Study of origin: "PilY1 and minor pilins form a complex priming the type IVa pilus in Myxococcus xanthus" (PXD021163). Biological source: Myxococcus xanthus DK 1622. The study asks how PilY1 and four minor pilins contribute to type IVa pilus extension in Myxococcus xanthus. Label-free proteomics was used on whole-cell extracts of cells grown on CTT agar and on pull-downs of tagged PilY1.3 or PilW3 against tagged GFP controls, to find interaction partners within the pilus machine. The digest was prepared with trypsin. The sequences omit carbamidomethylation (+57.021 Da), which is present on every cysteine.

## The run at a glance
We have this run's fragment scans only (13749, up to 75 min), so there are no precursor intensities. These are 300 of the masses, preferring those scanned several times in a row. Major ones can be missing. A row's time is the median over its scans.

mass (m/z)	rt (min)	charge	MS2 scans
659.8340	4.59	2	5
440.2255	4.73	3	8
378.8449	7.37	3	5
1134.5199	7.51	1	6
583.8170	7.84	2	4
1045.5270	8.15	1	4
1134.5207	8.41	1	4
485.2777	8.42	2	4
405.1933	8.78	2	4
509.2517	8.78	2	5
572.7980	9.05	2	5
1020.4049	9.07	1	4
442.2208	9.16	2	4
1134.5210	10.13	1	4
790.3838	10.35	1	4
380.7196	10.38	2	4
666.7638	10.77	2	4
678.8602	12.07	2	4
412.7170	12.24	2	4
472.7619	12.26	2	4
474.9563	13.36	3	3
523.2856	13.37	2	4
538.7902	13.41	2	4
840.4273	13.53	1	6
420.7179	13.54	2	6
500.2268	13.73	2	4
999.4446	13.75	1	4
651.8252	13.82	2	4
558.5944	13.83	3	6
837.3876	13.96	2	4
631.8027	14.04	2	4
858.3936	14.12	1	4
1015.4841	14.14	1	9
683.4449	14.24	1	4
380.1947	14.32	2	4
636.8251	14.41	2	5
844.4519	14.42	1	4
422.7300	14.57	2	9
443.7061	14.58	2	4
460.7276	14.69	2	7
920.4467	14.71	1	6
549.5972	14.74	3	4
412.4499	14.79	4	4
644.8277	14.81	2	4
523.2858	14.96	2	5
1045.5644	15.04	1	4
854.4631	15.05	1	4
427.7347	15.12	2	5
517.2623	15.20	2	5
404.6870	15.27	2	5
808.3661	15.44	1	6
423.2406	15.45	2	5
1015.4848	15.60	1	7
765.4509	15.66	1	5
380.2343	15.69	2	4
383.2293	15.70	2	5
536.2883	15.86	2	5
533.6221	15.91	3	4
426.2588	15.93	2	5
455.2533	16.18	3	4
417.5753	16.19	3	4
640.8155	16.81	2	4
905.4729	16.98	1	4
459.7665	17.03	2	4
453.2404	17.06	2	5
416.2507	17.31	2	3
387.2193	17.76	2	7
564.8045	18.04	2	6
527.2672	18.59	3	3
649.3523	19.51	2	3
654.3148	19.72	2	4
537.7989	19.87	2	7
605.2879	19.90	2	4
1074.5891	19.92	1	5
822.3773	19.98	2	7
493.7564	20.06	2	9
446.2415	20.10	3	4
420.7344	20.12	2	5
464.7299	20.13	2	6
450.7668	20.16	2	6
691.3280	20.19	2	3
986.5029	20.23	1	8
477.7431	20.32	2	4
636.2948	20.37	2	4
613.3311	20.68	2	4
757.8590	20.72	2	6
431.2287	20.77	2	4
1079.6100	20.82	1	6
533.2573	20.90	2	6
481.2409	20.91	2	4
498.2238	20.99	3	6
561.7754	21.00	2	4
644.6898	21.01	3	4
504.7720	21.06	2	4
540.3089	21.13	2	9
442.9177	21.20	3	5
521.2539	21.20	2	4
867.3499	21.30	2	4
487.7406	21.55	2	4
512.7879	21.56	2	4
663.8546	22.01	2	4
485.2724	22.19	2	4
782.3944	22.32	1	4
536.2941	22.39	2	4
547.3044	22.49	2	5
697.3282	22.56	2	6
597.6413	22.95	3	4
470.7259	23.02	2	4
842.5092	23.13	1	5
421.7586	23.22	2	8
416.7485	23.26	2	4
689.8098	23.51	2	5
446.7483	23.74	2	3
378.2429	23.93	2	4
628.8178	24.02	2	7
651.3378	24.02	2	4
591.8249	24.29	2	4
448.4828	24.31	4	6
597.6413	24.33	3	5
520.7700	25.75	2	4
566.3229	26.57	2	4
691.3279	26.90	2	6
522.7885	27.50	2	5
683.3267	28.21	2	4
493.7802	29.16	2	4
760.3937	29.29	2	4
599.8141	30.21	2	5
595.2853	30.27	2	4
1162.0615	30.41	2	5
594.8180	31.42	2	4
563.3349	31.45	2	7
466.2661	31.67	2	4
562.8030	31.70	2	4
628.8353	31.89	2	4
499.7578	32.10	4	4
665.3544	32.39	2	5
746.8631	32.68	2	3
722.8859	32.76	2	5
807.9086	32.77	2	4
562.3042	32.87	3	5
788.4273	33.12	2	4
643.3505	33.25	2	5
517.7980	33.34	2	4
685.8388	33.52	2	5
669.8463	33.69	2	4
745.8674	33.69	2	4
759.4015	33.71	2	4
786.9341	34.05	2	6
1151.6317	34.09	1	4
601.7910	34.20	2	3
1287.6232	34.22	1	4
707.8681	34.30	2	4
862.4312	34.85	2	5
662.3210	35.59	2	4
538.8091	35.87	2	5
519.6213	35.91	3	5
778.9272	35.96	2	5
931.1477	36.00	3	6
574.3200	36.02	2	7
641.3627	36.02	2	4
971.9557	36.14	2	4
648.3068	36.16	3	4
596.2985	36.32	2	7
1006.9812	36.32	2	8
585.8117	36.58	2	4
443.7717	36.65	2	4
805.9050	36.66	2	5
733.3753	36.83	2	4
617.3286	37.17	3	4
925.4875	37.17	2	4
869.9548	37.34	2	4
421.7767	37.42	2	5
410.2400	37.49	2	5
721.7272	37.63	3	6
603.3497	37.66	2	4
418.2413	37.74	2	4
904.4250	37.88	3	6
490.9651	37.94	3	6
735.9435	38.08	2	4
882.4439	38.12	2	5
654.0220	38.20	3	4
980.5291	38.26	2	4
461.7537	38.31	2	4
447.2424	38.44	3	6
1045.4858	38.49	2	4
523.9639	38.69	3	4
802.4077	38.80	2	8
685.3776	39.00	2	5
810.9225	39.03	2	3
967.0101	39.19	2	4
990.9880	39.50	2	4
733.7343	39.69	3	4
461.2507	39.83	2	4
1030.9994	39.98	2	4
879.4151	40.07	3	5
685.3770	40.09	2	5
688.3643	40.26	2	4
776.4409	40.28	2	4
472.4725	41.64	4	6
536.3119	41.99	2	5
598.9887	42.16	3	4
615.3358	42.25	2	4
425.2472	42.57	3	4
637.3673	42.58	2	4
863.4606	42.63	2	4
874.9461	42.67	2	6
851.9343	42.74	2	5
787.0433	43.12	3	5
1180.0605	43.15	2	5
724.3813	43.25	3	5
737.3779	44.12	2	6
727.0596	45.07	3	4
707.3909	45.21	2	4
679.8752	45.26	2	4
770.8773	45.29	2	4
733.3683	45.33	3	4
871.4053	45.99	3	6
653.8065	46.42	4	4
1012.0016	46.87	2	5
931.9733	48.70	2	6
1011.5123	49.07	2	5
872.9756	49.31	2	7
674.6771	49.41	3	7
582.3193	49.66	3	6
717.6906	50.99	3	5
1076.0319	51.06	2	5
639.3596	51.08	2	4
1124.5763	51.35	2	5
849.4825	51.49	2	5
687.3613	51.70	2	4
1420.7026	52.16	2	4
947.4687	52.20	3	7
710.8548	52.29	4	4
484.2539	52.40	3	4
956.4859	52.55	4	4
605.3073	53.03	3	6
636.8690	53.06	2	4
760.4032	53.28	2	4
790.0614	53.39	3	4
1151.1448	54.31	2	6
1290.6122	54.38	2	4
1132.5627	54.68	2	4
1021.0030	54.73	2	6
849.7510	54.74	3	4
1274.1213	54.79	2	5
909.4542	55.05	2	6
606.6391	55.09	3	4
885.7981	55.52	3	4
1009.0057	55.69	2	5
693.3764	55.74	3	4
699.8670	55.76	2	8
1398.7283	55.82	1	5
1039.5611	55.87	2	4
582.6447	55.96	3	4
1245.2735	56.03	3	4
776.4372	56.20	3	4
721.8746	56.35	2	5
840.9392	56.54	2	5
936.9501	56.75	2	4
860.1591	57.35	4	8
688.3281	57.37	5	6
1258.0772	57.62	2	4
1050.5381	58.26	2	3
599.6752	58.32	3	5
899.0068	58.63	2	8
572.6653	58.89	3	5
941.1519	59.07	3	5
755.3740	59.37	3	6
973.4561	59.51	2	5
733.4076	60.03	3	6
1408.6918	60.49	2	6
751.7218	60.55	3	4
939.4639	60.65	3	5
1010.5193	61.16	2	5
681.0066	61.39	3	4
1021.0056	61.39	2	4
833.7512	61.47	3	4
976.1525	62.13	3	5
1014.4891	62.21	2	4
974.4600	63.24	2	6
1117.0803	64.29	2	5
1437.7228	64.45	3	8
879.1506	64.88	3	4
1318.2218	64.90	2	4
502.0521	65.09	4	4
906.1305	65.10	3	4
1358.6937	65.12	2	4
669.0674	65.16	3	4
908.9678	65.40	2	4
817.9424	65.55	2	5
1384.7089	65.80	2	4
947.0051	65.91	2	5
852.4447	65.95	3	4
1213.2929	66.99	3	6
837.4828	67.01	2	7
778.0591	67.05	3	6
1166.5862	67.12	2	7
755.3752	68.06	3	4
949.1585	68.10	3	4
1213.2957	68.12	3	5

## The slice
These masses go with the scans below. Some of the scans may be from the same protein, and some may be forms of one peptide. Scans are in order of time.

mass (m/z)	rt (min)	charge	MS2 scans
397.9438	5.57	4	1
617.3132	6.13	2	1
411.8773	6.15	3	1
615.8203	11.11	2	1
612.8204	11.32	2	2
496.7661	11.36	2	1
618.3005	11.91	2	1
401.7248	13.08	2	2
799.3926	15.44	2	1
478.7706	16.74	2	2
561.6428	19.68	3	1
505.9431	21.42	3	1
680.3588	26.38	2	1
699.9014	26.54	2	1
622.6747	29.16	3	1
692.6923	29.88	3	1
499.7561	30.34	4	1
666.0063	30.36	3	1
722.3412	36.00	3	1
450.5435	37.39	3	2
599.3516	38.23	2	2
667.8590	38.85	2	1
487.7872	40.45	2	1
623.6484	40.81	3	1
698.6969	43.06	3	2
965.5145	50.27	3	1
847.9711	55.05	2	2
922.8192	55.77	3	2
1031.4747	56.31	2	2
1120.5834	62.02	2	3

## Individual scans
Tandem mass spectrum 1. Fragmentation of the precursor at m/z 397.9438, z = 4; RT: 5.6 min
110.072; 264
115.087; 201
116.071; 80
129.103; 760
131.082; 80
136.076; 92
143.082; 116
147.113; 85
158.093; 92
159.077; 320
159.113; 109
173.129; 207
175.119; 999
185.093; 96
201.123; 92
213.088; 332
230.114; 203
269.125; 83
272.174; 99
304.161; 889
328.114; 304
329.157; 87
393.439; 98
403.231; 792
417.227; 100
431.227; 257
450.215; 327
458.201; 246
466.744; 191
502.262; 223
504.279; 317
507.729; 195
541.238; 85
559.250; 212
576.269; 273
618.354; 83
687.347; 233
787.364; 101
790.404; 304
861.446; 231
Peptide: GRDETKPDDATVER, probability 0.99
Source protein: Uncharacterized protein (MXAN_2205, Q1DA96)
Ion assignments: 175.119: y1, 304.161: y2, 403.231: y3, 213.088: int PD, 450.215: b8++, 504.279: y4, 328.114: int PDD, 458.201: b4, 687.347: b6, 559.250: b5, 173.129: int TV-CO, 507.729: b9++, 787.364: y7-H2O, 393.439: prec-H2O++++, 185.093: int PD-CO, 158.093: y1-NH3, 201.123: int TV, 329.157: b3, 541.238: b5-H2O

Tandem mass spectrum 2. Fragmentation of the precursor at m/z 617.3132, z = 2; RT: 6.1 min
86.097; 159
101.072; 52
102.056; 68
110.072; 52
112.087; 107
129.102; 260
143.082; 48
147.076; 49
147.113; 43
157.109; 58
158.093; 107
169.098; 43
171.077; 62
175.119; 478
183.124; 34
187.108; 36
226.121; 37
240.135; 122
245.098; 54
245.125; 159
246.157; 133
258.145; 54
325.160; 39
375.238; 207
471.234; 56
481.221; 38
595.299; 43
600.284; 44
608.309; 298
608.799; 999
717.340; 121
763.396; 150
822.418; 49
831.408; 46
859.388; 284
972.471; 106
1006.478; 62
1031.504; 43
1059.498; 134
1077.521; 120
Peptide: RANEASTELSR, probability 0.99
Source protein: Phasin family protein (MXAN_3079, Q1D7U1)
Ion assignments: 608.799: prec-NH3++, 175.119: y1, 608.309: prec-H2O++, 859.388: b8, 375.238: y3, 245.125: y2-NH3, 86.097: L/I immonium, 763.396: y7, 1059.498: b10, 1077.521: y10, 112.087: R-NH3 immonium, 158.093: y1-NH3, 972.471: b9, 102.056: E immonium, 1006.478: y9, 157.109: y1-H2O, 471.234: b4, 325.160: b3-NH3

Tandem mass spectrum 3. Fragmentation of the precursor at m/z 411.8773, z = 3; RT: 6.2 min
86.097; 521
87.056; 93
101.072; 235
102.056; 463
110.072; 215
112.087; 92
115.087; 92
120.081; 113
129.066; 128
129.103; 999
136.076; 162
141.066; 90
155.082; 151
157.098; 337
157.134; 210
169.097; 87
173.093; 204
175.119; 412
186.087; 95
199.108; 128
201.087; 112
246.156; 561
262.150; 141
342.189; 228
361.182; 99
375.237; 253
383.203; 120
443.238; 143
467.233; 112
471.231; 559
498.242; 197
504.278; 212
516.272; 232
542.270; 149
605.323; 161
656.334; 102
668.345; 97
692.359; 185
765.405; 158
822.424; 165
Same neutral mass as scan 2, in a different charge state and at about the same time. Recurring here: scan 2's b4, y1 and y3.
Peptide: RANEASTELSR, probability 0.99
Source protein: Phasin family protein (MXAN_3079, Q1D7U1)
Ion assignments: 471.231: b4, 86.097: L/I immonium, 102.056: E immonium, 175.119: y1, 375.237: y3, 342.189: b3, 504.278: y4, 692.359: y6, 605.323: y5, 542.270: b5, 443.238: a4, 262.150: y2, 87.056: N immonium, 112.087: R-NH3 immonium

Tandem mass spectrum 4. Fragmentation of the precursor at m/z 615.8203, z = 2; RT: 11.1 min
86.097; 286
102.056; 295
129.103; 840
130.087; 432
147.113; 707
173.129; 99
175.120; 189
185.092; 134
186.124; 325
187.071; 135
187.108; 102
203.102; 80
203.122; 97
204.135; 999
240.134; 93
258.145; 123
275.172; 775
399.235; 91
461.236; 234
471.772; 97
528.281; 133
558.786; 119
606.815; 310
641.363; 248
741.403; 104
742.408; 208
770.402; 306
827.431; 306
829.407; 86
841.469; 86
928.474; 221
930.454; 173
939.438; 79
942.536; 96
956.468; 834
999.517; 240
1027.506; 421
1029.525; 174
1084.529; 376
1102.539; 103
Peptide: RIEELEGEAGK, probability 0.99
Source protein: Phasin family protein (MXAN_3079, Q1D7U1)
Ion assignments: 204.135: y2, 129.103: y1-H2O, 956.468: b8, 275.172: y3, 147.113: y1, 130.087: y1-NH3, 1027.506: b9, 1084.529: b10, 186.124: y2-H2O, 606.815: prec-H2O++, 770.402: b6, 827.431: b7, 102.056: E immonium, 86.097: L/I immonium, 641.363: b5, 999.517: a9, 461.236: y5, 928.474: a8, 742.408: a6, 187.071: int EG, 528.281: b4, 258.145: y3-NH3, 187.108: y2-NH3, 399.235: b3, 939.438: b8-NH3

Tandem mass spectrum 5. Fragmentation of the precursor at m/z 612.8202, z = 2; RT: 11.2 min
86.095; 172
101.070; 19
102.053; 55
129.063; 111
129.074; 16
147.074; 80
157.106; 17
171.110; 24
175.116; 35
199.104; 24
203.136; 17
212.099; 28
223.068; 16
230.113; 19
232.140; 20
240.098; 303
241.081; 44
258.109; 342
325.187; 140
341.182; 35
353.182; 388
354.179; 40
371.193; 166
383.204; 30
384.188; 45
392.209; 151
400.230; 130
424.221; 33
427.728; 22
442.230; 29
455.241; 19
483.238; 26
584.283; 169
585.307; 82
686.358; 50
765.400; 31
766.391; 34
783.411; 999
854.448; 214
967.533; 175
Peptide: EQLAPTGQPAGR, probability 0.99
Source protein: Porin (MXAN_3553, Q1D6H7)
Ion assignments: 783.411: y8, 353.182: b3-H2O, 258.109: b2, 240.098: b2-H2O, 854.448: y9, 967.533: y10, 86.095: L/I immonium, 371.193: b3, 392.209: y8++, 400.230: y4, 585.307: y6, 102.053: a1, 686.358: y7, 384.188: int PTGQ, 241.081: b2-NH3, 354.179: int GQPA, 766.391: y8-NH3, 424.221: b4-H2O, 765.400: y8-H2O, 383.204: y4-NH3, 442.230: b4, 427.728: y9++, 232.140: y2, 101.070: Q immonium, 230.113: a2

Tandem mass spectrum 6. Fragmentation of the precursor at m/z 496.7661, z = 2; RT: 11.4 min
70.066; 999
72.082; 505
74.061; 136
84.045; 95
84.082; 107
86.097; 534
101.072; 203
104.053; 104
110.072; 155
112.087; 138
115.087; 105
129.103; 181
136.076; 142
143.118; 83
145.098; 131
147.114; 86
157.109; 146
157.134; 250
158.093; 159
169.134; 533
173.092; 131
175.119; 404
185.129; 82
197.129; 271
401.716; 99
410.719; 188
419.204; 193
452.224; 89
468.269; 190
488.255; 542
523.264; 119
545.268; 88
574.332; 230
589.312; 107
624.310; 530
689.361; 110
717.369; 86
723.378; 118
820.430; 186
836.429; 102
Peptide: RFDGIQTR, probability 0.99
Source protein: Phasin family protein (MXAN_3079, Q1D7U1)
Ion assignments: 488.255: prec-NH3++, 86.097: L/I immonium, 175.119: y1, 574.332: y5, 101.072: Q immonium, 419.204: b3, 158.093: y1-NH3, 157.109: y1-H2O, 112.087: R-NH3 immonium, 74.061: T immonium, 689.361: y6, 589.312: b5, 836.429: y7, 84.045: Q-NH3 immonium, 717.369: b6

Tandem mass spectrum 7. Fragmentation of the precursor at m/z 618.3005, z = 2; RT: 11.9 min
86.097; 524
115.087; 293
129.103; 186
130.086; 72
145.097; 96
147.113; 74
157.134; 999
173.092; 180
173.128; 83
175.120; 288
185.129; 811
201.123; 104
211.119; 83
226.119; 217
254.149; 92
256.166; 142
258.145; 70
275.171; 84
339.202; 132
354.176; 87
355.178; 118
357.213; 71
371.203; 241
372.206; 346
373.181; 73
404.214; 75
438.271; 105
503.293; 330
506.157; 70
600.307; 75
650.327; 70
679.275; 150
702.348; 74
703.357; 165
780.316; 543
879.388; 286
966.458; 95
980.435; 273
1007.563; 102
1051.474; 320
Peptide: ALATVTCDEQK, probability 0.99
Source protein: nicotinate phosphoribosyltransferase (MXAN_5575, Q1D0V9)
Ion assignments: 157.134: a2, 185.129: b2, 780.316: y6, 86.097: L/I immonium, 1051.474: y9, 879.388: y7, 980.435: y8, 129.103: y1-H2O, 173.092: int AT, 679.275: y5, 256.166: b3, 339.202: b4-H2O, 438.271: b5-H2O, 201.123: int TV, 145.097: int AT-CO, 275.171: y2, 173.128: int TV-CO, 404.214: y3, 147.113: y1, 130.086: y1-NH3, 357.213: b4, 506.157: int TCDE, 258.145: y2-NH3

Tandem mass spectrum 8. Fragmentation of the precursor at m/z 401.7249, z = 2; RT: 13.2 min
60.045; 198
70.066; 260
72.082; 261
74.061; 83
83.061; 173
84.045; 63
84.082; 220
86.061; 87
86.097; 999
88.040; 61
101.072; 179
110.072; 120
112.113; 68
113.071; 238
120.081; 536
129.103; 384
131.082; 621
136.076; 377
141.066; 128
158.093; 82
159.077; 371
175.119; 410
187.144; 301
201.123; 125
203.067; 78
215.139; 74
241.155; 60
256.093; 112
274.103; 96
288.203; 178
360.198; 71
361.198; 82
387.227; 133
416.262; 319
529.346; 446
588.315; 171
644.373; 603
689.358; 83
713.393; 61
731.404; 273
Peptide: ASDLQIR, probability 0.99
Source protein: PilH (pilH, O30385)
Ion assignments: 86.097: L/I immonium, 131.082: a2, 644.373: y5, 529.346: y4, 175.119: y1, 159.077: b2, 416.262: y3, 731.404: y6, 60.045: S immonium, 101.072: Q immonium, 288.203: y2, 141.066: b2-H2O, 256.093: b3-H2O, 274.103: b3, 158.093: y1-NH3, 203.067: int SD, 84.045: Q-NH3 immonium, 713.393: y6-H2O, 88.040: D immonium

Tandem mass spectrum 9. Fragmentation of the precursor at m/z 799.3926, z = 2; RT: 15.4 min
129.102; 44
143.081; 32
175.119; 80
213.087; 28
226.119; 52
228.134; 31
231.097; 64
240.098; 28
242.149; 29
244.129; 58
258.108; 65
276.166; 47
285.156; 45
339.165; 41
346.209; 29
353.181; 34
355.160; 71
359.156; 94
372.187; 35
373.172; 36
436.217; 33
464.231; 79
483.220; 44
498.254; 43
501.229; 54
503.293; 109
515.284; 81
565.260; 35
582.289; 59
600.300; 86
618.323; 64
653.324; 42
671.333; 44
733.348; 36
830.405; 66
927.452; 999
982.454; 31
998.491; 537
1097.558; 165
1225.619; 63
Peptide: AATEQVAPPDDQTVR, probability 0.99
Source protein: Cephalosporin hydroxylase family protein (MXAN_4410, Q1D442)
Ion assignments: 927.452: y8, 998.491: y9, 1097.558: y10, 503.293: y4, 359.156: int TEQ, 600.300: b6, 175.119: y1, 464.231: y8++, 355.160: b4-H2O, 830.405: y7, 258.108: int EQ, 618.323: y5, 231.097: int TE, 1225.619: y11, 582.289: b6-H2O, 244.129: b3, 501.229: b5, 226.119: b3-H2O, 483.220: b5-H2O, 671.333: b7, 653.324: b7-H2O, 733.348: y6, 373.172: b4, 143.081: b2, 228.134: int QV, 240.098: int EQ-H2O, 213.087: int PD

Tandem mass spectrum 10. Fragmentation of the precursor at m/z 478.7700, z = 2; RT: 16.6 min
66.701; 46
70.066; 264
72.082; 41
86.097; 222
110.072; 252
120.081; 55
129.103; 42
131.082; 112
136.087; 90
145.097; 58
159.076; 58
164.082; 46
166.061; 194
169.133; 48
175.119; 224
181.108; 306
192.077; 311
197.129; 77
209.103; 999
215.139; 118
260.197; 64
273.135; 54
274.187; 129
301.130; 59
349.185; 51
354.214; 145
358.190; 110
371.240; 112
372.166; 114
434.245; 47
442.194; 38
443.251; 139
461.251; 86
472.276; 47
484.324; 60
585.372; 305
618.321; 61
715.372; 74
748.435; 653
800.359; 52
Peptide: AHYTIPVR, probability 0.99
Source protein: Porin (MXAN_3553, Q1D6H7)
Ion assignments: 209.103: b2, 748.435: y6, 181.108: a2, 585.372: y5, 70.066: P immonium, 110.072: H immonium, 175.119: y1, 86.097: L/I immonium, 354.214: y3-NH3, 443.251: y7++, 274.187: y2, 215.139: int TI, 372.166: b3, 371.240: y3, 197.129: int PV, 484.324: y4, 301.130: int HY, 273.135: int HY-CO, 169.133: int PV-CO, 434.245: y7-H2O++, 72.082: V immonium

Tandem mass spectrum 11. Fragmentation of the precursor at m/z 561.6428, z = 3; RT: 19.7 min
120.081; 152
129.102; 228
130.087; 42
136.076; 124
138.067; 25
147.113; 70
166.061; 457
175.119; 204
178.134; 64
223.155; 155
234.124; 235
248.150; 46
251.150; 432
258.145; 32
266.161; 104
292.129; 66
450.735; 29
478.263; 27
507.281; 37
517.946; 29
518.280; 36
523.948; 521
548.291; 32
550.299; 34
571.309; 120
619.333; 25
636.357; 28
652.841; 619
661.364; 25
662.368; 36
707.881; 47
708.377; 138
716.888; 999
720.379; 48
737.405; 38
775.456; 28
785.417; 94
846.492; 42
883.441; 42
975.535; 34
Peptide: IHKYQLYTAFSRR, probability 0.99
Source protein: Porin (MXAN_3553, Q1D6H7)
Ion assignments: 716.888: y11++, 652.841: y10++, 523.948: y12+++, 251.150: b2, 175.119: y1, 223.155: a2, 120.081: F immonium, 708.377: y11-NH3++, 136.076: Y immonium, 571.309: y9++, 266.161: int HK, 785.417: y12++, 292.129: int YQ, 720.379: y6-NH3, 707.881: y11-H2O++, 883.441: y7-NH3, 737.405: y6, 507.281: y8++, 548.291: y4-NH3, 450.735: y7++, 636.357: y5, 478.263: y11+++, 619.333: y5-NH3

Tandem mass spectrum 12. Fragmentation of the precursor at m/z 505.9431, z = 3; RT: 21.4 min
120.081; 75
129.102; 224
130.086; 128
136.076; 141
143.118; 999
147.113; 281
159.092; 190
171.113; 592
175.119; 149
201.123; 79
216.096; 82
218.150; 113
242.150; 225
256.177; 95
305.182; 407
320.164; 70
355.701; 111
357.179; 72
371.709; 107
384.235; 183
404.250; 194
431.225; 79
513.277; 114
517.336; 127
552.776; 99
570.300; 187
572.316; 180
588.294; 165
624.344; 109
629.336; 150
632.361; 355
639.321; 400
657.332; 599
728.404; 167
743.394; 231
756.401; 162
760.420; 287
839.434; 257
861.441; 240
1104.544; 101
Peptide: RVQEGSVQDLVSAK, probability 0.99
Source protein: PilH (pilH, O30385)
Ion assignments: 657.332: b6, 305.182: y3, 639.321: b6-H2O, 632.361: y6, 760.420: y7, 147.113: y1, 743.394: y7-NH3, 129.102: y1-H2O, 404.250: y4, 570.300: b5, 384.235: b3, 728.404: a7, 756.401: b7, 629.336: a6, 130.086: y1-NH3, 517.336: y5, 513.277: b4, 218.150: y2, 371.709: y7-H2O++, 256.177: b2, 201.123: y2-NH3, 357.179: int VQE, 320.164: b6-H2O++

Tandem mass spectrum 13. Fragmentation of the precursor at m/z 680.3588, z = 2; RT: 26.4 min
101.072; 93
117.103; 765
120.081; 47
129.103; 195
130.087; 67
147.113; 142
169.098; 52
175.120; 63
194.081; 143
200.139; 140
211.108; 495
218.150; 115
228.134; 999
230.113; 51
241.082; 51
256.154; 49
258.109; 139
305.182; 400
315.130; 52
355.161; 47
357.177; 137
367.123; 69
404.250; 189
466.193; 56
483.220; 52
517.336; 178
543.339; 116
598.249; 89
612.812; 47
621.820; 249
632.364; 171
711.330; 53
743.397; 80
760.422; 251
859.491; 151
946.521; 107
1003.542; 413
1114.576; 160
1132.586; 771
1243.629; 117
Relative to scan 12, the neutral mass is about 156.10 Da lighter. Recurring here: scan 12's y1, y2, y3, y4, y5, y6 and y7. Moved by the same mass: that scan's b3 to 228.134 (b2 here), b4 to 357.177 (b3 here).
Peptide: VQEGSVQDLVSAK, probability 0.99
Source protein: PilH (pilH, O30385)
Ion assignments: 228.134: b2, 1132.586: y11, 211.108: b2-NH3, 1003.542: y10, 305.182: y3, 760.422: y7, 621.820: y12-H2O++, 129.103: y1-H2O, 404.250: y4, 517.336: y5, 632.364: y6, 1114.576: y11-H2O, 859.491: y8, 147.113: y1, 200.139: a2, 258.109: int QE, 357.177: b3, 1243.629: y12-NH3, 218.150: y2, 946.521: y9, 101.072: Q immonium, 743.397: y7-NH3, 130.087: y1-NH3, 711.330: b7-NH3, 483.220: b5-H2O, 315.130: int QEG, 230.113: int QE-CO

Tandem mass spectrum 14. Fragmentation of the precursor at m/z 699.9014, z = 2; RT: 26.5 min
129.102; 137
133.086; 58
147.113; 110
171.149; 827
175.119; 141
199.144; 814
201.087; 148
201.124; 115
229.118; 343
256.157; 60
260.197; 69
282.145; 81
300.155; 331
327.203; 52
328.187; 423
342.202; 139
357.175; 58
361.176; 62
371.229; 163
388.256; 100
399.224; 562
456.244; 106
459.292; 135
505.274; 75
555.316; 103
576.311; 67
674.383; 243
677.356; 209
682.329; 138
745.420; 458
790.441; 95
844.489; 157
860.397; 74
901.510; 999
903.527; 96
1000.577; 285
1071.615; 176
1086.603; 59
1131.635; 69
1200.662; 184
Peptide: VVEAVGVASQAQLK, probability 0.99
Source protein: Phasin family protein (MXAN_3079, Q1D7U1)
Ion assignments: 901.510: y9, 171.149: a2, 199.144: b2, 399.224: b4, 745.420: y7, 328.187: b3, 229.118: int VE, 300.155: int VEA, 1000.577: y10, 674.383: y6, 1200.662: y12, 1071.615: y11, 371.229: y3-NH3, 844.489: y8, 201.087: int EA, 129.102: y1-H2O, 459.292: y4, 201.124: int VE-CO, 147.113: y1, 555.316: b6, 388.256: y3, 282.145: int VEA-H2O, 260.197: y2, 357.175: int EAVG, 327.203: int AVGV

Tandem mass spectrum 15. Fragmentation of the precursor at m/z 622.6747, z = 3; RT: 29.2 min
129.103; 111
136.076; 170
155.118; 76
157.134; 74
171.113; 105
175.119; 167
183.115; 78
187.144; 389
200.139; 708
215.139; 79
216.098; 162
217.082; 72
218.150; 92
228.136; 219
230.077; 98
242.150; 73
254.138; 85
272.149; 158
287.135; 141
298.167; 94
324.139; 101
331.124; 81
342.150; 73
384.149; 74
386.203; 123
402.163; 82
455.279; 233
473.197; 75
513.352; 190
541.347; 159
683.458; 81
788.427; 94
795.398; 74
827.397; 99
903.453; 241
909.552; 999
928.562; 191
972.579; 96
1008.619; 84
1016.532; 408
Peptide: GGDTAAVASQVPEAVPLKR, probability 0.99
Source protein: Uncharacterized protein (MXAN_2205, Q1DA96)
Ion assignments: 909.552: y8, 200.139: y3-NH3++, 455.279: y8++, 228.136: int QV, 513.352: y4, 175.119: y1, 216.098: int SQ, 287.135: int ASQ, 386.203: int VASQ, 171.113: int AV, 230.077: b3, 1008.619: y9, 402.163: b5, 683.458: y6, 331.124: b4, 473.197: b6, 384.149: b5-H2O, 242.150: int AAV, 217.082: int DT

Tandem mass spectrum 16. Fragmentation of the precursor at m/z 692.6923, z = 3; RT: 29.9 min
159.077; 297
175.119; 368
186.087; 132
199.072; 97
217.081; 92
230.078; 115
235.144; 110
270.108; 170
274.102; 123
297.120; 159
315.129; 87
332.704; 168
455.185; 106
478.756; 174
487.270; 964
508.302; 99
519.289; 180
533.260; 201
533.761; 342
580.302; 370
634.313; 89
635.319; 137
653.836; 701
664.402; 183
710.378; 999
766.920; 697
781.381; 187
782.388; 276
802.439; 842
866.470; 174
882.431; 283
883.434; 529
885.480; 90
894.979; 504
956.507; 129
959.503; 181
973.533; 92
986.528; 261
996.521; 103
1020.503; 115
Peptide: ASEGQALLFGEPPDRPHVR, probability 0.99
Source protein: PilH (pilH, O30385)
Ion assignments: 710.378: y12++, 487.270: y8++, 802.439: y14++, 653.836: y11++, 766.920: y13++, 894.979: y16++, 580.302: y10++, 175.119: y1, 159.077: b2, 664.402: y5, 959.503: y17++, 866.470: y15++, 478.756: y8-NH3++, 270.108: b3-H2O, 332.704: y5++, 297.120: int EGQ-H2O, 186.087: int GQ, 956.507: y8-NH3, 455.185: b5-H2O, 508.302: y4, 199.072: int SE-H2O, 217.081: int SE, 973.533: y8, 315.129: int EGQ
Probably co-isolated: SADNLTFDGSSIR (2+), giving 274.102: b3, 519.289: y5, 634.313: y6, 781.381: y7, 882.431: y8

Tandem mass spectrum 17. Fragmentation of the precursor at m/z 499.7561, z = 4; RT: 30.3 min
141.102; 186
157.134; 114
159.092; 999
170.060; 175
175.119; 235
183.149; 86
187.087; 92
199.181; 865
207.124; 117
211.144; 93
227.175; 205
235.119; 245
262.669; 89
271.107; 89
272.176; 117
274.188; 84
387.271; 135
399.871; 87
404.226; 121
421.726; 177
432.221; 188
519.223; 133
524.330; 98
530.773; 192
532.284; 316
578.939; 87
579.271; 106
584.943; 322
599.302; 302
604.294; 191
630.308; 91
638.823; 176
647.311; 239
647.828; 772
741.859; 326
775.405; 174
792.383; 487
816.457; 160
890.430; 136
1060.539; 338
Peptide: ILWTGMPHGLDKDQTQR, probability 0.99
Source protein: Lipoprotein (MXAN_2710, Q1D8U6)
Ion assignments: 159.092: W immonium, 199.181: a2, 647.828: y11++, 792.383: y14++, 1060.539: y9, 741.859: y13++, 532.284: y4, 599.302: y10++, 235.119: int PH, 647.311: y5, 175.119: y1, 227.175: b2, 530.773: y9++, 432.221: y11+++, 638.823: y11-H2O++, 775.405: y6, 890.430: y7, 404.226: y3, 207.124: int PH-CO, 399.871: y10+++

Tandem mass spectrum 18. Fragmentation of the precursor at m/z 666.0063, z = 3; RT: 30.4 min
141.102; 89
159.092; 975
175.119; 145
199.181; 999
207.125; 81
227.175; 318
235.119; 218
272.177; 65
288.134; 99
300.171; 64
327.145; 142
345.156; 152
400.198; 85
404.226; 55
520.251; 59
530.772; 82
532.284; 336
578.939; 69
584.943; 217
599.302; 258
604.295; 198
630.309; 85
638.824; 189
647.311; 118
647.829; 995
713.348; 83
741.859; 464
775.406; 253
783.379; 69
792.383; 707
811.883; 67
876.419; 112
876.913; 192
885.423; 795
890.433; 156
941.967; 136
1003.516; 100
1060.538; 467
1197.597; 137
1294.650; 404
The same neutral mass as scan 17, at another charge and at about the same time. Shared peaks include that scan's y6, y7, y9, y9++, y10++, y11++, y13++ and y14++.
Peptide: ILWTGMPHGLDKDQTQR, probability 0.99
Source protein: Lipoprotein (MXAN_2710, Q1D8U6)
Ion assignments: 199.181: a2, 647.829: y11++, 159.092: W immonium, 885.423: y15++, 792.383: y14++, 1060.538: y9, 741.859: y13++, 1294.650: y11, 532.284: y4, 227.175: b2, 599.302: y10++, 775.406: y6, 235.119: int PH, 876.913: y15-NH3++, 638.824: y11-H2O++, 890.433: y7, 345.156: int WTG, 175.119: y1, 327.145: int WTG-H2O, 1197.597: y10, 941.967: y16++, 647.311: y5, 876.419: y15-H2O++, 1003.516: y8, 288.134: int WT, 713.348: y12++, 530.772: y9++, 207.125: int PH-CO, 783.379: y14-H2O++, 272.177: int LW-CO, 300.171: int LW, 520.251: int PHGLD, 404.226: y3

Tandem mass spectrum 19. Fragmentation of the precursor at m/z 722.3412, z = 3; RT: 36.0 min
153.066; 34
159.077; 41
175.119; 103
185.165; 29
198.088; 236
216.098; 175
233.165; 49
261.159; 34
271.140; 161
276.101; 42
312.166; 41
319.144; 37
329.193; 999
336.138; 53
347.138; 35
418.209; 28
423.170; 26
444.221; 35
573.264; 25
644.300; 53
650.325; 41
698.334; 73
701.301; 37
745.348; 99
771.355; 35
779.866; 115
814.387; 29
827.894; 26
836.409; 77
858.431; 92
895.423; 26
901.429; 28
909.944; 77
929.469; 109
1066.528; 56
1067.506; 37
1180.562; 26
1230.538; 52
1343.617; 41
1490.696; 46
Peptide: ASGMFLYNTNHALTAEDPGR, probability 0.99
Source protein: Porin (MXAN_3553, Q1D6H7)
Ion assignments: 329.193: y3, 198.088: b3-H2O, 216.098: b3, 779.866: y14++, 929.469: y9, 175.119: y1, 745.348: y7, 858.431: y8, 836.409: y15++, 909.944: y16++, 698.334: y13++, 1066.528: y10, 644.300: y6, 336.138: int GMF, 233.165: int FL-CO, 276.101: int SGM, 159.077: b2, 312.166: y3-NH3, 319.144: a4, 444.221: y4, 347.138: b4, 771.355: y14-NH3++, 261.159: int FL, 901.429: y16-NH3++, 827.894: y15-NH3++, 423.170: int SGMF, 1180.562: y11, 573.264: y5

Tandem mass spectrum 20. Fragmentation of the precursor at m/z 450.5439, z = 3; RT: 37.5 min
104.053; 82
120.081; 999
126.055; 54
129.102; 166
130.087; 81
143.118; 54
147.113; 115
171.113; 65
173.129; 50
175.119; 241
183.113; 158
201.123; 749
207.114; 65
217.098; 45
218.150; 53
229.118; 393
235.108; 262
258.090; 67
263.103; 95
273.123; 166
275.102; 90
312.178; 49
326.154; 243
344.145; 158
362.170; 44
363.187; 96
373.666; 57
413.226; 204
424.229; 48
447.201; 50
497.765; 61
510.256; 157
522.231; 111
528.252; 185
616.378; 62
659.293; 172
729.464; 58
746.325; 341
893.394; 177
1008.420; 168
Peptide: IDLDFSMDTHR, probability 0.99
Source protein: Uncharacterized protein (MXAN_6981, Q1CWX8)
Ion assignments: 120.081: F immonium, 201.123: a2, 229.118: b2, 746.325: y6, 235.108: int FS, 175.119: y1, 413.226: y3, 528.252: y4, 893.394: y7, 659.293: y5, 1008.420: y8, 344.145: int DLD, 263.103: int DF, 104.053: M immonium, 207.114: y3++, 373.666: y6++, 447.201: y7++, 312.178: y2, 217.098: int FS-H2O

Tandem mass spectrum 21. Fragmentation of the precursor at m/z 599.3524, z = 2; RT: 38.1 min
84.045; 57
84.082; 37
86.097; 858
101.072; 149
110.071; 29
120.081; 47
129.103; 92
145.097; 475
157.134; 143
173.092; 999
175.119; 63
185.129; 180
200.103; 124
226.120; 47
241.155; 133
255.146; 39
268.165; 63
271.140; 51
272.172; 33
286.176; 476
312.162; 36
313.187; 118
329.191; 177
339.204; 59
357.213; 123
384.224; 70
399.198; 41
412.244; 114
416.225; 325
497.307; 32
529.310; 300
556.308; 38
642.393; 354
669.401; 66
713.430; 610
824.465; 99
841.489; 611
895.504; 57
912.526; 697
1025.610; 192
Peptide: TALAQALISGPR, probability 0.99
Source protein: PilH (pilH, O30385)
Ion assignments: 173.092: b2, 86.097: L/I immonium, 912.526: y9, 841.489: y8, 713.430: y7, 286.176: b3, 145.097: a2, 642.393: y6, 416.225: y4, 529.310: y5, 1025.610: y10, 185.129: int AL, 329.191: y3, 101.072: Q immonium, 157.134: int AL-CO, 200.103: int AQ, 357.213: b4, 313.187: y6-NH3++, 412.244: y8-H2O++, 824.465: y8-NH3, 384.224: int ALAQ, 175.119: y1, 268.165: b3-H2O, 339.204: b4-H2O, 84.045: Q-NH3 immonium, 895.504: y9-NH3, 271.140: int AQA, 399.198: y4-NH3, 255.146: y2-NH3, 556.308: b6, 272.172: y2

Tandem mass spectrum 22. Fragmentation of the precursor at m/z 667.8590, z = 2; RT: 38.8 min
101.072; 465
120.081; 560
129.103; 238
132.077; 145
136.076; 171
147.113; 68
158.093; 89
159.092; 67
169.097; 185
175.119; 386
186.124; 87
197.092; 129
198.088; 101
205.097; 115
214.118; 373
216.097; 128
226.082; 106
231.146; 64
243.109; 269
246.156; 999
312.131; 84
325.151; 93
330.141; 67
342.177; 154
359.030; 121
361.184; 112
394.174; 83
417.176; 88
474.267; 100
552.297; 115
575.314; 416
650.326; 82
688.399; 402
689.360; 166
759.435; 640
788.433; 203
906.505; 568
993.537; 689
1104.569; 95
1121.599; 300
Peptide: VNQSFALTLDAR, probability 0.99
Source protein: non-specific serine/threonine protein kinase (MXAN_3182, Q1D7I8)
Ion assignments: 246.156: y2, 993.537: y9, 759.435: y7, 906.505: y8, 120.081: F immonium, 101.072: Q immonium, 575.314: y5, 688.399: y6, 175.119: y1, 214.118: b2, 1121.599: y10, 243.109: int NQ, 342.177: b3, 197.092: b2-NH3, 216.097: int QS, 552.297: y10-H2O++, 361.184: y3, 198.088: int QS-H2O, 474.267: y4, 1104.569: y10-NH3, 325.151: b3-NH3, 158.093: y1-NH3, 186.124: a2, 312.131: int NQS-H2O, 330.141: int NQS

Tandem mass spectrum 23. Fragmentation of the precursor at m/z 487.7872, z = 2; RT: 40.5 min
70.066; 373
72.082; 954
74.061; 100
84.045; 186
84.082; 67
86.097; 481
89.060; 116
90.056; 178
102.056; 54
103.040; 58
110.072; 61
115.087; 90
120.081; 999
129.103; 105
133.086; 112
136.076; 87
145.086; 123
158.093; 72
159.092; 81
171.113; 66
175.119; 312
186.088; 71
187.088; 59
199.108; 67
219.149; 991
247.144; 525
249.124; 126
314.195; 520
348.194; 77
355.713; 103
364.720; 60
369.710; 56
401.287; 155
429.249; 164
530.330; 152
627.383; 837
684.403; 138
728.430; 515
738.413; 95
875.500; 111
Peptide: VFTPELLR, probability 0.99
Source protein: Cephalosporin hydroxylase family protein (MXAN_4410, Q1D442)
Ion assignments: 120.081: F immonium, 219.149: a2, 72.082: V immonium, 627.383: y5, 247.144: b2, 314.195: y5++, 728.430: y6, 86.097: L/I immonium, 70.066: P immonium, 175.119: y1, 84.045: E-H2O immonium, 429.249: y7-H2O++, 401.287: y3, 530.330: y4, 249.124: int FT, 875.500: y7, 355.713: y6-H2O++, 74.061: T immonium, 348.194: b3, 158.093: y1-NH3, 199.108: int TP, 171.113: int TP-CO, 364.720: y6++, 102.056: E immonium

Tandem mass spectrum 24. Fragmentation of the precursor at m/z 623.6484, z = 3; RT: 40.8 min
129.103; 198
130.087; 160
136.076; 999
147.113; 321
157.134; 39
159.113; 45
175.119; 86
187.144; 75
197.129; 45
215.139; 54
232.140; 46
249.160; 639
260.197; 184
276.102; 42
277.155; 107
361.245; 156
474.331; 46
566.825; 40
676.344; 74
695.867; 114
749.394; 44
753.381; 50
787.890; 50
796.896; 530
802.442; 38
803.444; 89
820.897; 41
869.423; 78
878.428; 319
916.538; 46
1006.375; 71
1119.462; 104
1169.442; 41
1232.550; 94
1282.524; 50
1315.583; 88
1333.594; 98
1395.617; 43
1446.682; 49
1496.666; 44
Peptide: IYSDEEMREELLTIK, probability 0.50; or IYSDEEMREELITIK, probability 0.50
I/L variants: identical fragment masses.
Source protein: Uncharacterized protein (MXAN_6981, Q1CWX8)
Ion assignments, taking the likeliest candidate: 136.076: Y immonium, 249.160: a2, 796.896: y13++, 147.113: y1, 878.428: y14++, 129.103: y1-H2O, 260.197: y2, 130.087: y1-NH3, 361.245: y3, 695.867: y11++, 277.155: b2, 869.423: y14-H2O++, 187.144: int LT-CO, 215.139: int LT, 787.890: y13-H2O++, 1282.524: b10, 753.381: y12++, 474.331: y4, 197.129: int LT-H2O, 1395.617: b11, 566.825: y9++

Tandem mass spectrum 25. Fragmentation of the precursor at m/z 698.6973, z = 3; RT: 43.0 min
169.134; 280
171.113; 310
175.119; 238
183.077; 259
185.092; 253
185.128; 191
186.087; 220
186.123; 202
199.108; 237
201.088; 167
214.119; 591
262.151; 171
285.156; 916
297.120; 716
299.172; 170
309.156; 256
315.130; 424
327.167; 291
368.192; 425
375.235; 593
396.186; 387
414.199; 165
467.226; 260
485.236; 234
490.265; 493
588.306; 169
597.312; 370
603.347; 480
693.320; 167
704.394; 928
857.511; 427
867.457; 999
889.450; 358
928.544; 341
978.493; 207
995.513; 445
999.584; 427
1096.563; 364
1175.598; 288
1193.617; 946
Peptide: EANVALTTTPTQYTIDISR, probability 0.99
Source protein: Conserved domain protein (MXAN_6548, Q1CY53)
Ion assignments: 867.457: y7, 1193.617: y10, 704.394: y6, 285.156: int ANV, 297.120: b3-H2O, 375.235: y3, 214.119: int NV, 490.265: y4, 603.347: y5, 995.513: y8, 315.130: b3, 396.186: b4-H2O, 597.312: y10++, 1096.563: y9, 171.113: int VA, 327.167: int PTQ, 1175.598: y10-H2O, 467.226: b5-H2O, 183.077: b2-H2O, 309.156: int PTQ-H2O, 175.119: y1, 199.108: int TP, 485.236: b5, 186.087: int AN, 978.493: y8-NH3, 186.123: int NV-CO, 185.128: int AL, 262.151: y2, 588.306: y10-H2O++, 201.088: b2, 414.199: b4

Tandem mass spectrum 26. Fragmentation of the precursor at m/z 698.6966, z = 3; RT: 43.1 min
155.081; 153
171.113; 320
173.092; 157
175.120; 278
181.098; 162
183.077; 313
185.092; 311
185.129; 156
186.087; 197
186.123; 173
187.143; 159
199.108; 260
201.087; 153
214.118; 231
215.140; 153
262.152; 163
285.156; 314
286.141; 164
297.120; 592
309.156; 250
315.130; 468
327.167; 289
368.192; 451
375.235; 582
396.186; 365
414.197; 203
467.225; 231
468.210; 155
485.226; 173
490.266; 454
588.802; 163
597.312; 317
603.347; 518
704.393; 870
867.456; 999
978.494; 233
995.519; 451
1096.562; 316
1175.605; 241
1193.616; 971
The same precursor as scan 25 and at about the same time. Shared peaks include scan 25's y4, y5, y6, y7, y8, y9, y10 and y10++.
Peptide: EANVALTTTPTQYTIDISR, probability 0.99
Source protein: Conserved domain protein (MXAN_6548, Q1CY53)
Ion assignments: 867.456: y7, 1193.616: y10, 704.393: y6, 297.120: b3-H2O, 375.235: y3, 603.347: y5, 315.130: b3, 490.266: y4, 995.519: y8, 396.186: b4-H2O, 171.113: int VA, 597.312: y10++, 1096.562: y9, 285.156: int ANV, 183.077: b2-H2O, 327.167: int PTQ, 175.120: y1, 199.108: int TP, 309.156: int PTQ-H2O, 1175.605: y10-H2O, 978.494: y8-NH3, 467.225: b5-H2O, 214.118: int NV, 414.197: b4, 186.087: int AN, 186.123: int NV-CO, 262.152: y2, 588.802: y10-NH3++, 181.098: int TP-H2O, 187.143: int LT-CO, 173.092: a2, 185.129: int AL, 468.210: b5-NH3, 215.140: int LT, 201.087: b2

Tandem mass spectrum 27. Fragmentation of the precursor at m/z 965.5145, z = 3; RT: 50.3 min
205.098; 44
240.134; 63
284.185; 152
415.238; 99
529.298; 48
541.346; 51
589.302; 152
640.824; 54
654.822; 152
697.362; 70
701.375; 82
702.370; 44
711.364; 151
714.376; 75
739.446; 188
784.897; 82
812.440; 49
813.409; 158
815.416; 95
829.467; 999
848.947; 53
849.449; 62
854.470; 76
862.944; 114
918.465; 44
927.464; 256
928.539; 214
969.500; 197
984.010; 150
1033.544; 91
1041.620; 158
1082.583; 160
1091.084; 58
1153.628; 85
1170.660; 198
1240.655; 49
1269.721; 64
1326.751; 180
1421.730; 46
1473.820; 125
Peptide: KETGINAPHTAGMLFGVELVPFNRPAK, probability 0.90
Source protein: Porin (MXAN_3553, Q1D6H7)
Ion assignments: 829.467: y7, 927.464: b18++, 928.539: y8, 1170.660: y10, 1326.751: y12, 813.409: b16++, 1041.620: y9, 589.302: b12++, 654.822: b13++, 711.364: b14++, 984.010: b19++, 1473.820: y13, 862.944: b17++, 415.238: y7++, 1033.544: b20++, 1153.628: y10-NH3, 784.897: b15++, 714.376: b7, 1269.721: y11, 240.134: b2-H2O, 1091.084: y20++, 812.440: y7-NH3, 529.298: b5, 1421.730: b14, 205.098: int FG, 918.465: b18-H2O++

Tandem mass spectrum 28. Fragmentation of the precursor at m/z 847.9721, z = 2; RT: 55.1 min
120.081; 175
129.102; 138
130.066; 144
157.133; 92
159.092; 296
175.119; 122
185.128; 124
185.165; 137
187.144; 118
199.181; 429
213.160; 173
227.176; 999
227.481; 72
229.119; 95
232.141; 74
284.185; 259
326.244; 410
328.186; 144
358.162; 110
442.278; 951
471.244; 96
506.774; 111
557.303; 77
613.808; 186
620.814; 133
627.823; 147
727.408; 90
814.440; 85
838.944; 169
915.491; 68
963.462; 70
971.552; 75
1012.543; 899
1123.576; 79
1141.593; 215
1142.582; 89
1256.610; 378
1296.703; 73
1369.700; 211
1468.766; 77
Peptide: LLVLDEPTSGLDPLGR, probability 0.99
Source protein: PilH (pilH, O30385)
Ion assignments: 227.176: b2, 442.278: y4, 1012.543: y10, 199.181: a2, 326.244: b3, 1256.610: y12, 1141.593: y11, 1369.700: y13, 213.160: int LV, 328.186: int VLD, 185.165: int LV-CO, 175.119: y1, 506.774: y10++, 358.162: int LDE, 229.119: int LD, 727.408: y7, 814.440: y8, 1123.576: y11-H2O, 557.303: y5, 1468.766: y14, 232.141: y2, 915.491: y9

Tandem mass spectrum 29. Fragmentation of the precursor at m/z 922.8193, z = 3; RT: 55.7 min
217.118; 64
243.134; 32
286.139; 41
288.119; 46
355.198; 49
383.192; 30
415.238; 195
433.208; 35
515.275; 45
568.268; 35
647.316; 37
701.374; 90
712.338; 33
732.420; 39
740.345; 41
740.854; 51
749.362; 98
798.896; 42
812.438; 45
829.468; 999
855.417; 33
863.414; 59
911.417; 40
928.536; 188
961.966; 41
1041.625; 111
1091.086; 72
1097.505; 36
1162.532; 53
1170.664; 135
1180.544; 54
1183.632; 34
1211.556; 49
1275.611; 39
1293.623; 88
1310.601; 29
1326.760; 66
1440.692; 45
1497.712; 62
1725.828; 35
Against scan 27, this peptide measures about 128.09 Da lighter. Shared peaks include scan 27's y7, y7++, y8, y9, y10, y12 and y20++. Moved by the same mass, divided by the ion's charge: scan 27's b14 to 1293.623 (b13 here), b14++ to 647.316 (b13++ here), b16++ to 749.362 (b15++ here), b17++ to 798.896 (b16++ here), b18++ to 863.414 (b17++ here).
Peptide: ETGINAPHTAGMLFGVELVPFNRPAK, probability 0.90
Source protein: Porin (MXAN_3553, Q1D6H7)
Ion assignments: 829.468: y7, 415.238: y7++, 928.536: y8, 1170.664: y10, 1041.625: y9, 749.362: b15++, 1293.623: b13, 1091.086: y20++, 1326.760: y12, 1497.712: b15, 863.414: b17++, 1180.544: b12, 1162.532: b12-H2O, 740.854: b15-NH3++, 288.119: b3, 515.275: int PFNR, 1440.692: b14, 812.438: y7-NH3, 798.896: b16++, 286.139: int GVE, 1275.611: b13-H2O, 732.420: y6, 647.316: b13++, 1725.828: b17, 433.208: int FGVE, 568.268: b6-H2O, 1183.632: y22++, 712.338: b14-NH3++, 243.134: int EL, 383.192: b4-H2O

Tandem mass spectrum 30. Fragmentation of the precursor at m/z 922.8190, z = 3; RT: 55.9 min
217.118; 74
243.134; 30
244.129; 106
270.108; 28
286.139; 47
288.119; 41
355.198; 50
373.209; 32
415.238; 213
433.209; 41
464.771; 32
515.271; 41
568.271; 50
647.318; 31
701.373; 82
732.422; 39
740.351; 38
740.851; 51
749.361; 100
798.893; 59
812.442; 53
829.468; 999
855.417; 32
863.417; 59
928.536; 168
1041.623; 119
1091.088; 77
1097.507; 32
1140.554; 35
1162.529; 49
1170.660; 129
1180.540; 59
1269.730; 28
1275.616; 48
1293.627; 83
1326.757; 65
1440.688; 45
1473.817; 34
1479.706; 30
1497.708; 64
The same precursor as scan 29 and at about the same time. Recurring here: that scan's y6, y7, y7++, y8, y9, y10, y12 and y20++.
Peptide: ETGINAPHTAGMLFGVELVPFNRPAK, probability 0.90
Source protein: Porin (MXAN_3553, Q1D6H7)
Ion assignments: 829.468: y7, 415.238: y7++, 928.536: y8, 1170.660: y10, 1041.623: y9, 749.361: b15++, 1293.627: b13, 1091.088: y20++, 1326.757: y12, 1497.708: b15, 798.893: b16++, 1180.540: b12, 863.417: b17++, 812.442: y7-NH3, 740.851: b15-NH3++, 568.271: b6-H2O, 1162.529: b12-H2O, 1275.616: b13-H2O, 286.139: int GVE, 1440.688: b14, 288.119: b3, 433.209: int FGVE, 515.271: int PFNR, 732.422: y6, 740.351: b15-H2O++, 1473.817: y13, 464.771: y8++, 647.318: b13++, 1479.706: b15-H2O, 243.134: int EL, 1269.730: y11, 270.108: b3-H2O

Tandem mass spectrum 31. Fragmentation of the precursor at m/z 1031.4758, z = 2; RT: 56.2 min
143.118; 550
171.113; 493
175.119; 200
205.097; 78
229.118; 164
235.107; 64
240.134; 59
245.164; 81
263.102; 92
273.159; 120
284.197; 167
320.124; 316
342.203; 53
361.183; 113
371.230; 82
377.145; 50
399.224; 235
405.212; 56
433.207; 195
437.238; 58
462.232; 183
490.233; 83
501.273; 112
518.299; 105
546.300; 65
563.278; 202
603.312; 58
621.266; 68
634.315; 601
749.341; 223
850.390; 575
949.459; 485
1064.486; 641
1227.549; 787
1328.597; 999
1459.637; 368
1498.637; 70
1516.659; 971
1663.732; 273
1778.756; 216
Peptide: GILDFGMTYDVTDATTGER, probability 0.99
Source protein: Uncharacterized protein (MXAN_6981, Q1CWX8)
Ion assignments: 1328.597: y12, 1516.659: y14, 1227.549: y11, 1064.486: y10, 634.315: y6, 850.390: y8, 143.118: a2, 171.113: b2, 949.459: y9, 1459.637: y13, 320.124: int DFG, 1663.732: y15, 399.224: b4, 749.341: y7, 1778.756: y16, 563.278: y5, 175.119: y1, 433.207: int LDFG, 462.232: y4, 284.197: b3, 229.118: int LD, 361.183: y3, 263.102: int DF, 371.230: a4, 205.097: int FG, 1498.637: y14-H2O, 235.107: int DF-CO, 603.312: b6, 342.203: int ILD

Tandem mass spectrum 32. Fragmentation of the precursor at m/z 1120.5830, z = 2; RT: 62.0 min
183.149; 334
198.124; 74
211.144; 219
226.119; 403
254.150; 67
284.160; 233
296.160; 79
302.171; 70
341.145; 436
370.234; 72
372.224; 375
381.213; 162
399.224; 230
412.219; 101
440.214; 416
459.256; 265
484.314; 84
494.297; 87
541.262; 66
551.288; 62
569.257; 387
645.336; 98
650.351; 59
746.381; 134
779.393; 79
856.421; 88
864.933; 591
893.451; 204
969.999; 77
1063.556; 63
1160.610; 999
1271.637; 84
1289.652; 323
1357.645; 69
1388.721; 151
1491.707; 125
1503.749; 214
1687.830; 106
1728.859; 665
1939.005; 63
Peptide: TSLPLPQDVEPGIFTWSPQK, probability 0.99
Source protein: Lipoprotein (MXAN_2710, Q1D8U6)
Ion assignments: 1160.610: y10, 1728.859: y15, 864.933: y15++, 341.145: int PQD, 440.214: int PQDV, 226.119: int PQ, 569.257: int PQDVE, 372.224: y3, 183.149: int LP-CO, 1289.652: y11, 459.256: y4, 284.160: b3-H2O, 399.224: b4, 211.144: int LP, 1503.749: y13, 893.451: y7, 381.213: b4-H2O, 1388.721: y12, 746.381: y6, 645.336: y5, 856.421: y15-NH3++, 494.297: b5-H2O, 1271.637: y11-H2O, 969.999: y17++, 198.124: int PQ-CO, 302.171: b3, 1939.005: y17, 1063.556: y9, 650.351: int PLPQDV

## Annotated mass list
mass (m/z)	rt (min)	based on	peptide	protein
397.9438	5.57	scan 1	GRDETKPDDATVER	Uncharacterized protein (Q1DA96)
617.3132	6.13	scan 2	RANEASTELSR	Phasin family protein (Q1D7U1)
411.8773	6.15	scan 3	RANEASTELSR	Phasin family protein (Q1D7U1)
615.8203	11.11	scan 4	RIEELEGEAGK	Phasin family protein (Q1D7U1)
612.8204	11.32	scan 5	EQLAPTGQPAGR	Porin (Q1D6H7)
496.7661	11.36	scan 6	RFDGIQTR	Phasin family protein (Q1D7U1)
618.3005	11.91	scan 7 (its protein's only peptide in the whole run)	ALATVTCDEQK	nicotinate phosphoribosyltransferase (Q1D0V9) (rests on one peptide)
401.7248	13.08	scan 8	ASDLQIR	pilH
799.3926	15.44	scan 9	AATEQVAPPDDQTVR	Cephalosporin hydroxylase family protein (Q1D442)
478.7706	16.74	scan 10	AHYTIPVR	Porin (Q1D6H7)
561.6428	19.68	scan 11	IHKYQLYTAFSRR	Porin (Q1D6H7)
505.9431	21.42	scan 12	RVQEGSVQDLVSAK	pilH
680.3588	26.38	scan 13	VQEGSVQDLVSAK	pilH
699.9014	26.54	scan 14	VVEAVGVASQAQLK	Phasin family protein (Q1D7U1)
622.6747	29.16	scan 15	GGDTAAVASQVPEAVPLKR	Uncharacterized protein (Q1DA96)
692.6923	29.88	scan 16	ASEGQALLFGEPPDRPHVR	pilH
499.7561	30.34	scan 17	ILWTGMPHGLDKDQTQR	Lipoprotein (Q1D8U6)
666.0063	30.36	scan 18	ILWTGMPHGLDKDQTQR	Lipoprotein (Q1D8U6)
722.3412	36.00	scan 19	ASGMFLYNTNHALTAEDPGR	Porin (Q1D6H7)
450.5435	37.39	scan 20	IDLDFSMDTHR	Uncharacterized protein (Q1CWX8)
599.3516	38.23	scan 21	TALAQALISGPR	pilH
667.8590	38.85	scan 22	VNQSFALTLDAR	non-specific serine/threonine protein kinase (Q1D7I8)
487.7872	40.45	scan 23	VFTPELLR	Cephalosporin hydroxylase family protein (Q1D442)
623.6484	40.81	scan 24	IYSDEEMREELLTIK (I or L uncertain)	Uncharacterized protein (Q1CWX8)
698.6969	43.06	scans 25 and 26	EANVALTTTPTQYTIDISR	Conserved domain protein (Q1CY53)
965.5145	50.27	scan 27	KETGINAPHTAGMLFGVELVPFNRPAK	Porin (Q1D6H7)
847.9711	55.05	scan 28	LLVLDEPTSGLDPLGR	pilH
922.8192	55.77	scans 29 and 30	ETGINAPHTAGMLFGVELVPFNRPAK	Porin (Q1D6H7)
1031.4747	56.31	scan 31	GILDFGMTYDVTDATTGER	Uncharacterized protein (Q1CWX8)
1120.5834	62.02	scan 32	TSLPLPQDVEPGIFTWSPQK	Lipoprotein (Q1D8U6)

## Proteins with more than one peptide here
- Scans 1 and 15: 2 peptides of Uncharacterized protein (MXAN_2205, Q1DA96). These scans cover residues 14-27 and 156-174 of its 253 residues.
- Scans 2, 3, 4, 6 and 14: 4 peptides of Phasin family protein (MXAN_3079, Q1D7U1). These scans cover residues 53-63, 103-113 and 125-146 of its 184 residues.
- Scans 5, 10, 11, 19, 27, 29 and 30: 6 peptides of Porin (MXAN_3553, Q1D6H7). These scans cover residues 57-68, 217-229, 239-246, 278-304 and 362-381 of its 431 residues.
- Scans 8, 12, 13, 16, 21 and 28: 6 peptides of PilH (pilH, O30385). These scans cover residues 71-89, 141-147, 157-184 and 226-239 of its 326 residues.
- Scans 9 and 23: 2 peptides of Cephalosporin hydroxylase family protein (MXAN_4410, Q1D442). These scans cover residues 79-93 and 223-230 of its 320 residues.
- Scans 17, 18 and 32: 2 peptides of Lipoprotein (MXAN_2710, Q1D8U6). These scans cover residues 235-254 and 390-406 of its 531 residues.
- Scans 20, 24 and 31: 3 peptides of Uncharacterized protein (MXAN_6981, Q1CWX8). These scans cover residues 67-81, 84-102 and 177-187 of its 209 residues.